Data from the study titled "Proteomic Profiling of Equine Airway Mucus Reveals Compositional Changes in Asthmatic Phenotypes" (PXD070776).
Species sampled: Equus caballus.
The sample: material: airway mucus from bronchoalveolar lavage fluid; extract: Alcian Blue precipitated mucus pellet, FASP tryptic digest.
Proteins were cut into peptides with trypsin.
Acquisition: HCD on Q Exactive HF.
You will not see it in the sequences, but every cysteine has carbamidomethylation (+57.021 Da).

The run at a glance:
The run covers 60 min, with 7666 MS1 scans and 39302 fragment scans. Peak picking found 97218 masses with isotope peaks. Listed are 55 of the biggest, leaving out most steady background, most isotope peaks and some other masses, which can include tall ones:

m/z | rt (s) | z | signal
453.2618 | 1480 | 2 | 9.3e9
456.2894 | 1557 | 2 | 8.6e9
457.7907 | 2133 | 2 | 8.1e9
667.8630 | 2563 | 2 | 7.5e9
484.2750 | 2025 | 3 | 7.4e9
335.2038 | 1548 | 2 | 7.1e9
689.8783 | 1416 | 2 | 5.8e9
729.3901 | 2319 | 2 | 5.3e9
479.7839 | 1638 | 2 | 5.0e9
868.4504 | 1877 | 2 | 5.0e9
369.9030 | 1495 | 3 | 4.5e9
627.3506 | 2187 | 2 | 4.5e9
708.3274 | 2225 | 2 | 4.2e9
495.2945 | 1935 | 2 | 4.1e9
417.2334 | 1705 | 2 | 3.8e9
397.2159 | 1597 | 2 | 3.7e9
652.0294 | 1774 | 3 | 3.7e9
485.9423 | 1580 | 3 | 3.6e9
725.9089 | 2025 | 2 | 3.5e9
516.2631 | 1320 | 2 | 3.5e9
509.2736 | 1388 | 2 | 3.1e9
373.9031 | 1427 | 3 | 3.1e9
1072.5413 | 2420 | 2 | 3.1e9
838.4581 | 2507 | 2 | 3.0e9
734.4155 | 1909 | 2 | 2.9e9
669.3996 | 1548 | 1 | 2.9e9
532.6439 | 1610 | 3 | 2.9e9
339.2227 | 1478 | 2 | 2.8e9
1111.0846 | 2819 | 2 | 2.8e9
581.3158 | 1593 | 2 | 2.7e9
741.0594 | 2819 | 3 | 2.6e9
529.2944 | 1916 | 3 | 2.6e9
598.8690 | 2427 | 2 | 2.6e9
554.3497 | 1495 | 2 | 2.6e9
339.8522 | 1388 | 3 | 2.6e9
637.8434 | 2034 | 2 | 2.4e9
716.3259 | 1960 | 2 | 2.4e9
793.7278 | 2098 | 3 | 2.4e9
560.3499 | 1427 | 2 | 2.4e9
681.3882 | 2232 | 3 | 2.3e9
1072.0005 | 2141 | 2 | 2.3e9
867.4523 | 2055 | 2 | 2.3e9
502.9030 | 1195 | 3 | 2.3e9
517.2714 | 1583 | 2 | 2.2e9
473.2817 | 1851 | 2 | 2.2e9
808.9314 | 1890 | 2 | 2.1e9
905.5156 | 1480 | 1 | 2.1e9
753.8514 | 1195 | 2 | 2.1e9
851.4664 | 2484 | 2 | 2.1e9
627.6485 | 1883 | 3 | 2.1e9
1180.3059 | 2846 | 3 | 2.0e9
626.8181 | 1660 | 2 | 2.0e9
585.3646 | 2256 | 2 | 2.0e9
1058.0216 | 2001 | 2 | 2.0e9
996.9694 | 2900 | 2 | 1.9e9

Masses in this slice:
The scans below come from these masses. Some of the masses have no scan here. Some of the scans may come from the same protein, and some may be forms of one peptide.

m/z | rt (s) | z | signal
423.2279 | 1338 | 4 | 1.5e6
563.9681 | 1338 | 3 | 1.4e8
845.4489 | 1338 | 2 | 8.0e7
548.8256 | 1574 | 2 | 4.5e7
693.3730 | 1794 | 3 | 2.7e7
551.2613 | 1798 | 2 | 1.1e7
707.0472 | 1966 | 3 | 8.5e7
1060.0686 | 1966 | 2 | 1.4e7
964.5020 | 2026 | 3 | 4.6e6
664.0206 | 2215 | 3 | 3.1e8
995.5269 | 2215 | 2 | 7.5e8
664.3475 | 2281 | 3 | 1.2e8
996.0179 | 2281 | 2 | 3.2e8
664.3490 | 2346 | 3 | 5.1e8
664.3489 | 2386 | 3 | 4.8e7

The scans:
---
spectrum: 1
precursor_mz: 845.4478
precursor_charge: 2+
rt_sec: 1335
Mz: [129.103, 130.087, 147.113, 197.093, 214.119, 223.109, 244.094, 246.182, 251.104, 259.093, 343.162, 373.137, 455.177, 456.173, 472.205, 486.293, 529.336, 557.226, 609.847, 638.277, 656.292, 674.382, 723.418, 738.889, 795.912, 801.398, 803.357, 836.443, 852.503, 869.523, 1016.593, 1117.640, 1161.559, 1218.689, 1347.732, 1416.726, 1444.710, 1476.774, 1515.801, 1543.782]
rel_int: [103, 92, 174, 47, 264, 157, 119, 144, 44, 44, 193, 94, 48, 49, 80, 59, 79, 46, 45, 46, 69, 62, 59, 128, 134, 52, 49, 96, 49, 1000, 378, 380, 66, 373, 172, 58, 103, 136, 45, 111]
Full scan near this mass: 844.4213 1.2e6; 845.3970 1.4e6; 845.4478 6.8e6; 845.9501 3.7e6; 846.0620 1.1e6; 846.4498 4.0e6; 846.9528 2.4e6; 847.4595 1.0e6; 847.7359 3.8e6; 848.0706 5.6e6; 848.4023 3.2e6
Suggested sequence: VNEETTFPSRPSVVK
Conf.: 0.99
Protein: Polymeric immunoglobulin receptor (PIGR, A0A9L0T780)
Ions assigned: 147.113 y1, 246.182 y2, 529.336 y5, 869.523 y8, 1016.593 y9, 1117.640 y10, 1218.689 y11, 609.847 y11++, 1347.732 y12, 1476.774 y13, 738.889 y13++, 795.912 y14++, 214.119 b2, 343.162 b3, 472.205 b4, 1161.559 b10, 1444.710 b13, 1543.782 b14, 129.103 y1-H2O, 130.087 y1-NH3, 852.503 y8-NH3, 197.093 b2-NH3, 455.177 b4-NH3, 656.292 b6-H2O, 803.357 b7-H2O, 1416.726 a13, 836.443 precursor-H2O++, 244.094 internal NE, 259.093 internal EE, 373.137 internal NEE

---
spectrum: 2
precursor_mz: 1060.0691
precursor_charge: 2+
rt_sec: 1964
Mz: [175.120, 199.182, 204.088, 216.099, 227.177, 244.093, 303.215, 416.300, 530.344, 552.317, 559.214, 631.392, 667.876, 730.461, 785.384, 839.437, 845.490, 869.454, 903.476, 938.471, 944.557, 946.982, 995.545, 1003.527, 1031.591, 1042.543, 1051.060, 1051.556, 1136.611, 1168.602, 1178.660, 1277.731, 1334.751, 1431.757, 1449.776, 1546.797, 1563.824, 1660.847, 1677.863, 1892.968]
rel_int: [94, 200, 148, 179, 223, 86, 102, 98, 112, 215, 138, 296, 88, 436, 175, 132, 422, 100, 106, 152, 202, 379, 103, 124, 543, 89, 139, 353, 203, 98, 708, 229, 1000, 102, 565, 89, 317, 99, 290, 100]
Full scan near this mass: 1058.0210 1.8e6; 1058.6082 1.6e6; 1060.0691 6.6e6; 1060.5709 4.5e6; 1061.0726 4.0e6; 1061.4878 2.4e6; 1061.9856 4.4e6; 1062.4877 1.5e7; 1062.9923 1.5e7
Suggested sequence: ILSQNNN[+0.9840]GVFSVDVTNLRK
Conf.: 0.99
Protein: Polymeric immunoglobulin receptor (PIGR, A0A9L0T780)
Ions assigned: 303.215 y2, 416.300 y3, 530.344 y4, 631.392 y5, 730.461 y6, 845.490 y7, 944.557 y8, 1031.591 y9, 1178.660 y10, 1277.731 y11, 1334.751 y12, 667.876 y12++, 1449.776 y13, 1563.824 y14, 1677.863 y15, 839.437 y15++, 1892.968 y17, 946.982 y17++, 1003.527 y18++, 227.177 b2, 785.384 b7, 1431.757 y13-H2O, 1546.797 y14-NH3, 1660.847 y15-NH3, 938.471 y17-NH3++, 199.182 a2, 1051.060 precursor-H2O++, 1051.556 precursor-NH3++, 216.099 internal SQ

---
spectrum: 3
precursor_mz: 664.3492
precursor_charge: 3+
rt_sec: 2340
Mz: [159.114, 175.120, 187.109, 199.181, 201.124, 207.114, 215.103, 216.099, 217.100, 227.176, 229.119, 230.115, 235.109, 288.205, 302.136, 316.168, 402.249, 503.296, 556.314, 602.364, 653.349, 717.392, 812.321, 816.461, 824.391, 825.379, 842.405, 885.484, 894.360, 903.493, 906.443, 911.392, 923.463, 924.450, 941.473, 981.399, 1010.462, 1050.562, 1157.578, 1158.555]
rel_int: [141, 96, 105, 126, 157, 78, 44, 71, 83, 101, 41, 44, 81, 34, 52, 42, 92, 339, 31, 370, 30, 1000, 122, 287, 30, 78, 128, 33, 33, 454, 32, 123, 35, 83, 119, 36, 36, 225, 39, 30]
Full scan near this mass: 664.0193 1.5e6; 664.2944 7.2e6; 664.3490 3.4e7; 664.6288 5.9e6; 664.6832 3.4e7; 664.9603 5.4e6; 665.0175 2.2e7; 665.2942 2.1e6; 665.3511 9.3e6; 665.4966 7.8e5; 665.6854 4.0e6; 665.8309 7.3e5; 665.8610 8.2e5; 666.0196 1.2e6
Compared with scan 2, this peptide measures about 128.10 Da lighter. The peaks in common include scan 2's b2. Moved by the same mass: scan 2's y2 to 175.120 (y1 here), y3 to 288.205 (y2 here), y4 to 402.249 (y3 here), y5 to 503.296 (y4 here), y6 to 602.364 (y5 here).
Suggested sequence: ILSQNNN[+0.9840]GVFSVDVTNLR
Conf.: 0.50
Could also be: ILSQNN[+0.9840]NGVFSVDVTNLR (0.35)
The doubt is over which residue is modified.
Protein: Polymeric immunoglobulin receptor (PIGR, A0A9L0T780)
Ions assigned for the leading candidate: 175.120 y1, 288.205 y2, 402.249 y3, 503.296 y4, 602.364 y5, 717.392 y6, 816.461 y7, 903.493 y8, 1050.562 y9, 227.176 b2, 556.314 b5, 842.405 b8, 941.473 b9, 885.484 y8-H2O, 824.391 b8-H2O, 825.379 b8-NH3, 923.463 b9-H2O, 924.450 b9-NH3, 1158.555 b11-NH3, 199.181 a2, 159.114 internal SV-CO, 187.109 internal SV, 201.124 internal LS, 207.114 internal FS-CO, 215.103 internal VD, 216.099 internal SQ, 217.100 internal FS-H2O, 235.109 internal FS, 302.136 internal SVD

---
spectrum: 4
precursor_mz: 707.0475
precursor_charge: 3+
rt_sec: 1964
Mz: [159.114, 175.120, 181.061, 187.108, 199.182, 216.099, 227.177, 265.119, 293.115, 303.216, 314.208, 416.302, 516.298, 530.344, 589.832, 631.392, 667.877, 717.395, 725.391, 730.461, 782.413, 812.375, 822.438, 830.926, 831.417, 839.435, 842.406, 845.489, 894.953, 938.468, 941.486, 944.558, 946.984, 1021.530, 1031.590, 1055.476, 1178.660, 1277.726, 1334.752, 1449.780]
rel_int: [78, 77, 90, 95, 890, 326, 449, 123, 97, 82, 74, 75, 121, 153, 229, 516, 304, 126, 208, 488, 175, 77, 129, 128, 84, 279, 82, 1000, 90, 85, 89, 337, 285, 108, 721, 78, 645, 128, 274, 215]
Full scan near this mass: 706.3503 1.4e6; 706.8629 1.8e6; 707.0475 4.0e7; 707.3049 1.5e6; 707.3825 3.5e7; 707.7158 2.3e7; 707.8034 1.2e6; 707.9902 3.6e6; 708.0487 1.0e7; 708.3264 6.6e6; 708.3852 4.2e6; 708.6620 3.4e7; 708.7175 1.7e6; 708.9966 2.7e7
Same neutral mass as scan 2, at another charge and at about the same time. Shared peaks include that scan's y9, y10, y11, y12, y12++, y13, y15++ and y17++.
Suggested sequence: ILSQNNN[+0.9840]GVFSVDVTNLRK
Conf.: 0.99
Protein: Polymeric immunoglobulin receptor (PIGR, A0A9L0T780)
Ions assigned: 303.216 y2, 416.302 y3, 530.344 y4, 631.392 y5, 730.461 y6, 845.489 y7, 944.558 y8, 1031.590 y9, 516.298 y9++, 1178.660 y10, 589.832 y10++, 1277.726 y11, 1334.752 y12, 667.877 y12++, 1449.780 y13, 725.391 y13++, 782.413 y14++, 839.435 y15++, 946.984 y17++, 227.177 b2, 314.208 b3, 842.406 b8, 830.926 y15-NH3++, 894.953 y16-NH3++, 938.468 y17-NH3++, 199.182 a2, 159.114 internal SV-CO, 187.108 internal SV, 216.099 internal SQ

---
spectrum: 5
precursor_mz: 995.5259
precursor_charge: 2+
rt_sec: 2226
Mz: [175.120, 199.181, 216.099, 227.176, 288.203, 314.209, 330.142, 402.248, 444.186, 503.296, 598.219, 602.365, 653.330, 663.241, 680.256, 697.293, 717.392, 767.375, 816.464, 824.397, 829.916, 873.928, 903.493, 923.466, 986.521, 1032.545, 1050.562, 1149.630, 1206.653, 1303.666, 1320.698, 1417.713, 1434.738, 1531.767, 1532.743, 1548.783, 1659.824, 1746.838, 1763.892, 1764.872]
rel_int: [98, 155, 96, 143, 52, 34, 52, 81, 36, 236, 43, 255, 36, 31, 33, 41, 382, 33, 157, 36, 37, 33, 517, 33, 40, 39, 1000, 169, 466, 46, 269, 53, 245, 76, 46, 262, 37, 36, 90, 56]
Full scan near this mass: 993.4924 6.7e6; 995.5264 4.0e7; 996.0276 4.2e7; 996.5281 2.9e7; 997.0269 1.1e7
Relative to scan 4, this peptide measures about 129.08 Da lighter. Recurring here: that scan's b2 and b3. Moved by the same mass: scan 4's y13 to 1320.698 (y12 here).
Suggested sequence: ILSQNNNGVFSVDVTNLR
Conf.: 0.99
Protein: Polymeric immunoglobulin receptor (PIGR, A0A9L0T780)
Ions assigned: 175.120 y1, 288.203 y2, 402.248 y3, 503.296 y4, 602.365 y5, 717.392 y6, 816.464 y7, 903.493 y8, 1050.562 y9, 1149.630 y10, 1206.653 y11, 1320.698 y12, 1434.738 y13, 1548.783 y14, 227.176 b2, 314.209 b3, 1032.545 y9-H2O, 1303.666 y12-NH3, 1417.713 y13-NH3, 1531.767 y14-NH3, 1659.824 y15-NH3, 829.916 y15-H2O++, 1746.838 y16-NH3, 873.928 y16-NH3++, 653.330 b6-NH3, 767.375 b7-NH3, 824.397 b8-NH3, 923.466 b9-NH3, 199.181 a2, 986.521 precursor-H2O++, 216.099 internal SQ, 330.142 internal SQN, 444.186 internal SQNN

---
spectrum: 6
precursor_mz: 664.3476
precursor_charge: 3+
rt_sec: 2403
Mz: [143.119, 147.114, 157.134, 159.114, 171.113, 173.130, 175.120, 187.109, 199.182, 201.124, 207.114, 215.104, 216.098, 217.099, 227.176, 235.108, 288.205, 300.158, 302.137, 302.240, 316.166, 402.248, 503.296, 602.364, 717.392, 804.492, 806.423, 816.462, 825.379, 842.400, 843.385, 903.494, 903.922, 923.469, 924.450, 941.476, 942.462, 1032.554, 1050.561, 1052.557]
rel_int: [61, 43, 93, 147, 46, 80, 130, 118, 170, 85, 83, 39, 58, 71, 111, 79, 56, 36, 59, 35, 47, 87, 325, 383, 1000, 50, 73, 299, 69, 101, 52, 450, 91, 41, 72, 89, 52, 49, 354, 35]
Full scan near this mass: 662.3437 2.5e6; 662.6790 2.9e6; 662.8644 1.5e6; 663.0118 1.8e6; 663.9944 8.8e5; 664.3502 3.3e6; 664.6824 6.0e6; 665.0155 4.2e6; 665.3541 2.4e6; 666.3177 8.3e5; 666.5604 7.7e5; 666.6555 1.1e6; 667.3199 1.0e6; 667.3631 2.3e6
Suggested sequence: ILSQNNN[+0.9840]GVFSVDVTNLR
Conf.: 0.40
Could also be: ILSQNN[+0.9840]NGVFSVDVTNLR (0.25); ILSQN[+0.9840]NNGVFSVDVTNLR (0.25); ILSQ[+0.9840]NNNGVFSVDVTNLR (0.05)
The doubt is over which residue is modified.
Protein: Polymeric immunoglobulin receptor (PIGR, A0A9L0T780)
Ions assigned for the leading candidate: 175.120 y1, 288.205 y2, 402.248 y3, 503.296 y4, 602.364 y5, 717.392 y6, 816.462 y7, 903.494 y8, 1050.561 y9, 227.176 b2, 842.400 b8, 941.476 b9, 1032.554 y9-H2O, 825.379 b8-NH3, 923.469 b9-H2O, 924.450 b9-NH3, 199.182 a2, 159.114 internal SV-CO, 173.130 internal LS-CO, 187.109 internal SV, 201.124 internal LS, 207.114 internal FS-CO, 215.104 internal VD, 216.098 internal SQ, 217.099 internal FS-H2O, 235.108 internal FS, 302.137 internal SVD

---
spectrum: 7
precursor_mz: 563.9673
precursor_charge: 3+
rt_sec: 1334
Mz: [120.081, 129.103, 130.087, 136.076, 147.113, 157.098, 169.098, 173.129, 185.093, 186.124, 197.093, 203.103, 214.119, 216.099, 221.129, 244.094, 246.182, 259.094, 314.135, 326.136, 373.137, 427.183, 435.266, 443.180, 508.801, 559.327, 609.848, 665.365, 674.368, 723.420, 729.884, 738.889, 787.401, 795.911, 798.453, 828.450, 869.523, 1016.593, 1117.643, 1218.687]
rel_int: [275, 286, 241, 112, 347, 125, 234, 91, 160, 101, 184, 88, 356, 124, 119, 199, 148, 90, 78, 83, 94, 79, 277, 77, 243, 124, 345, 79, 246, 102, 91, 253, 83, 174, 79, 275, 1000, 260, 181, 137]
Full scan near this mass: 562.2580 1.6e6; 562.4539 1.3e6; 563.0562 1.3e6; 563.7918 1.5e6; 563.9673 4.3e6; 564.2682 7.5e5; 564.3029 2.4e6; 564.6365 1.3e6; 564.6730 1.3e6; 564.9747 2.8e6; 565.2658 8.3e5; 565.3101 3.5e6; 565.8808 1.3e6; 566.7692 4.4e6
Same neutral mass as scan 1, in a different charge state and at about the same time. Recurring here: that scan's y2, y8, y9, y10, y11, y11++, y13++ and y14++.
Suggested sequence: VNEETTFPSRPSVVK
Conf.: 0.99
Protein: Polymeric immunoglobulin receptor (PIGR, A0A9L0T780)
Ions assigned: 147.113 y1, 246.182 y2, 173.129 y3++, 869.523 y8, 435.266 y8++, 1016.593 y9, 508.801 y9++, 1117.643 y10, 559.327 y10++, 1218.687 y11, 609.848 y11++, 674.368 y12++, 738.889 y13++, 795.911 y14++, 214.119 b2, 129.103 y1-H2O, 130.087 y1-NH3, 665.365 y12-H2O++, 729.884 y13-H2O++, 787.401 y14-NH3++, 197.093 b2-NH3, 326.136 b3-NH3, 186.124 a2, 157.098 internal PS-CO, 185.093 internal PS, 203.103 internal TT, 216.099 internal NE-CO, 244.094 internal NE, 259.094 internal EE, 373.137 internal NEE, 120.081 Imm-F

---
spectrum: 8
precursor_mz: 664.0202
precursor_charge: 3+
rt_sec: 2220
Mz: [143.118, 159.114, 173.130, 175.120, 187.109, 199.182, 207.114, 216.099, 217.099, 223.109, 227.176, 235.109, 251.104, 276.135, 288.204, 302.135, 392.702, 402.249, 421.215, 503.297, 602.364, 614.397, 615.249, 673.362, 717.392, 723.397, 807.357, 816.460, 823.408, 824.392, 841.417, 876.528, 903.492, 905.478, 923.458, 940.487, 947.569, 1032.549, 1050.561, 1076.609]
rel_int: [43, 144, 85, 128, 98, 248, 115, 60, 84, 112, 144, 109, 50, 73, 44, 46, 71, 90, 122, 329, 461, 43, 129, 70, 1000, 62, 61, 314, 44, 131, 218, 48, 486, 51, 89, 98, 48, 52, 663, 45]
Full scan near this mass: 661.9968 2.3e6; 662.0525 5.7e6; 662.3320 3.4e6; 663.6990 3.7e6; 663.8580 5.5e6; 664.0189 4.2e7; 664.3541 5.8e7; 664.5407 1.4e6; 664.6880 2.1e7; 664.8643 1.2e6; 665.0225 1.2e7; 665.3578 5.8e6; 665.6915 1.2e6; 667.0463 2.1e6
Same neutral mass as scan 5, in a different charge state and at about the same time. Recurring here: that scan's y2, y3, y4, y5, y6, y7, y8 and y9.
Suggested sequence: ILSQNNNGVFSVDVTNLR
Conf.: 0.99
Protein: Polymeric immunoglobulin receptor (PIGR, A0A9L0T780)
Ions assigned: 175.120 y1, 288.204 y2, 402.249 y3, 503.297 y4, 602.364 y5, 717.392 y6, 816.460 y7, 903.492 y8, 1050.561 y9, 227.176 b2, 841.417 b8, 940.487 b9, 1032.549 y9-H2O, 823.408 b8-H2O, 824.392 b8-NH3, 923.458 b9-NH3, 199.182 a2, 159.114 internal SV-CO, 187.109 internal SV, 207.114 internal FS-CO, 216.099 internal SQ, 217.099 internal FS-H2O, 235.109 internal FS, 302.135 internal SVD

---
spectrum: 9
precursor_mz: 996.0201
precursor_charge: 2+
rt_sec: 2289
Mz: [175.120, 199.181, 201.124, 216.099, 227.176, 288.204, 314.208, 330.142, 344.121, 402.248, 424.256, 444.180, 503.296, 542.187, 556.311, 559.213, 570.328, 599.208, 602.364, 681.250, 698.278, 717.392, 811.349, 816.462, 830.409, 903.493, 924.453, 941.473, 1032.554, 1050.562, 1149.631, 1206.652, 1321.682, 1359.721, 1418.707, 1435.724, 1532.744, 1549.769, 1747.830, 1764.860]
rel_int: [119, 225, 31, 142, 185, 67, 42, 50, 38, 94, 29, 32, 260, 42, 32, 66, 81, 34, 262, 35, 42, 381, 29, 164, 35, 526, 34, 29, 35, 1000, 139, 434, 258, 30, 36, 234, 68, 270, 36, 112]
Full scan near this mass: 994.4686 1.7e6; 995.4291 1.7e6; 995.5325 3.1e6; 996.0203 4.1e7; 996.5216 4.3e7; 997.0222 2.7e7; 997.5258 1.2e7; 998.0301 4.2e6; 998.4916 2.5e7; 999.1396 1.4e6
Relative to scan 8, the neutral mass is about 0.99 Da heavier. Shared peaks include that scan's y2, y3, y4, y5, y6, y7, y8 and y9. Shifted by that mass: scan 8's b9 to 941.473.
Suggested sequence: ILSQNNN[+0.9840]GVFSVDVTNLR
Conf.: 0.99
Protein: Polymeric immunoglobulin receptor (PIGR, A0A9L0T780)
Ions assigned: 175.120 y1, 288.204 y2, 402.248 y3, 503.296 y4, 602.364 y5, 717.392 y6, 816.462 y7, 903.493 y8, 1050.562 y9, 1149.631 y10, 1206.652 y11, 1321.682 y12, 1435.724 y13, 1549.769 y14, 1764.860 y16, 227.176 b2, 314.208 b3, 556.311 b5, 941.473 b9, 1032.554 y9-H2O, 1418.707 y13-NH3, 1532.744 y14-NH3, 830.409 y15-H2O++, 1747.830 y16-NH3, 424.256 b4-H2O, 924.453 b9-NH3, 199.181 a2, 201.124 internal LS, 216.099 internal SQ, 330.142 internal SQN, 344.121 internal NNN[+0.9840]

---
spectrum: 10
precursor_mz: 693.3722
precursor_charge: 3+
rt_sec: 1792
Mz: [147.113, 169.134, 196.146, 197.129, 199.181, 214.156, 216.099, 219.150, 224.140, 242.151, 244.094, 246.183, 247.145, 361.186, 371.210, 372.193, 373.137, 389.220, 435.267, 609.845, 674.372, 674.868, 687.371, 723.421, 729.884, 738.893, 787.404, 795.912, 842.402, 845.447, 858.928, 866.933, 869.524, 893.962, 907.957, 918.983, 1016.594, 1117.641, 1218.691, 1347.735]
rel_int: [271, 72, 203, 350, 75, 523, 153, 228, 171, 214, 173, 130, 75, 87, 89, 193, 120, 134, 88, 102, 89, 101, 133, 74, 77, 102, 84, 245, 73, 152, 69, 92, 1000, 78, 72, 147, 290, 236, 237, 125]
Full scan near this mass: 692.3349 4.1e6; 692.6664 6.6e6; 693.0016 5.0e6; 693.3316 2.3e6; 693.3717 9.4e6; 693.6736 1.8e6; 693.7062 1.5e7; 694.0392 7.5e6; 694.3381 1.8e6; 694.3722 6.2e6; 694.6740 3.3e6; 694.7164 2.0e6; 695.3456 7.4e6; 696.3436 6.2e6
Compared with scan 1, this peptide measures about 388.21 Da heavier. The peaks in common include that scan's y8, y9, y10, y11, y11++, y12, y13++ and y14++.
Suggested sequence: QLFVNEETTFPSRPSVVK
Conf.: 0.99
Protein: Polymeric immunoglobulin receptor (PIGR, A0A9L0T780)
Ions assigned: 147.113 y1, 246.183 y2, 869.524 y8, 435.267 y8++, 1016.594 y9, 1117.641 y10, 1218.691 y11, 609.845 y11++, 1347.735 y12, 674.372 y12++, 738.893 y13++, 795.912 y14++, 845.447 y15++, 918.983 y16++, 242.151 b2, 389.220 b3, 729.884 y13-H2O++, 787.404 y14-NH3++, 224.140 b2-H2O, 371.210 b3-H2O, 372.193 b3-NH3, 842.402 b7-H2O, 907.957 b16-H2O++, 214.156 a2, 687.371 precursor-H2O+++, 216.099 internal NE-CO, 219.150 internal FV-CO, 244.094 internal NE, 247.145 internal FV, 361.186 internal FVN, 373.137 internal NEE, 674.868 y12++ M+1

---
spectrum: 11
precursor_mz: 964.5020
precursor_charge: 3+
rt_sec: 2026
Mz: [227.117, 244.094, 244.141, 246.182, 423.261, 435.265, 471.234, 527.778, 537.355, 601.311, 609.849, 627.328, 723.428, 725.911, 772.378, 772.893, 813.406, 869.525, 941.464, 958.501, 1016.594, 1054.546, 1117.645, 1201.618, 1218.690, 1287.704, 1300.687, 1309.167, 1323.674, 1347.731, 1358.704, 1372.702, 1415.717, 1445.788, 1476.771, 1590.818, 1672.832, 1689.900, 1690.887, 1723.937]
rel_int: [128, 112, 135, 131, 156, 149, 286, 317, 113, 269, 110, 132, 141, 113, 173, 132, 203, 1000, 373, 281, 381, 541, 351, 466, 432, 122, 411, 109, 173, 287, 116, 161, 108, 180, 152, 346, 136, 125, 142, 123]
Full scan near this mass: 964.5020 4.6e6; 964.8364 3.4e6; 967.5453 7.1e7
Suggested sequence: SRPSQAWQLFVNEETTFPSRPSVVK picked at isotope +1
Conf.: 0.90
Could also be: SRPSQAWQLFVN[+0.9840]EETTFPSRPSVVK (0.05)
A deamidated peptide is hard to tell from a heavier isotope of the unmodified one.
Protein: Polymeric immunoglobulin receptor (PIGR, A0A9L0T780)
Ions assigned for the leading candidate: 246.182 y2, 869.525 y8, 435.265 y8++, 1016.594 y9, 1117.645 y10, 1218.690 y11, 609.849 y11++, 1347.731 y12, 1476.771 y13, 1590.818 y14, 1689.900 y15, 244.141 b2, 627.328 b6, 813.406 b7, 941.464 b8, 471.234 b8++, 1054.546 b9, 527.778 b9++, 1201.618 b10, 601.311 b10++, 1300.687 b11, 1672.832 b14, 1372.702 b24++, 227.117 b2-NH3, 958.501 precursor-NH3+++, 244.094 internal NE

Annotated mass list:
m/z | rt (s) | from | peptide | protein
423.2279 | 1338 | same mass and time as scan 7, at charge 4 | VNEETTFPSRPSVVK | PIGR
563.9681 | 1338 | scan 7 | VNEETTFPSRPSVVK | PIGR
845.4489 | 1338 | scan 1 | VNEETTFPSRPSVVK | PIGR
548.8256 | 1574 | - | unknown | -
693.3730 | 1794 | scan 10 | QLFVNEETTFPSRPSVVK | PIGR
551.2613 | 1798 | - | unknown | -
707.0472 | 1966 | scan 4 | ILSQNNN[+0.9840]GVFSVDVTNLRK | PIGR
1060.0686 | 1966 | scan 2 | ILSQNNN[+0.9840]GVFSVDVTNLRK | PIGR
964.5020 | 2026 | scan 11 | SRPSQAWQLFVNEETTFPSRPSVVK picked at isotope +1 | PIGR
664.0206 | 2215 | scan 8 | ILSQNNNGVFSVDVTNLR | PIGR
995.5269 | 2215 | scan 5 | ILSQNNNGVFSVDVTNLR | PIGR
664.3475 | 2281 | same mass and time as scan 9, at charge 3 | ILSQNNN[+0.9840]GVFSVDVTNLR | PIGR
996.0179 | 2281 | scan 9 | ILSQNNN[+0.9840]GVFSVDVTNLR | PIGR
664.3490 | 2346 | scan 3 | ILSQNNN[+0.9840]GVFSVDVTNLR (site uncertain) | PIGR
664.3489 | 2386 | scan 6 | ILSQNNN[+0.9840]GVFSVDVTNLR (site uncertain) | PIGR

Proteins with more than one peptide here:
- Scans 1, 2, 3, 4, 5, 6, 7, 8, 9, 10 and 11: 5 peptides of Polymeric immunoglobulin receptor (PIGR, A0A9L0T780). These scans cover residues 398-416 and 435-459 of its 862 residues.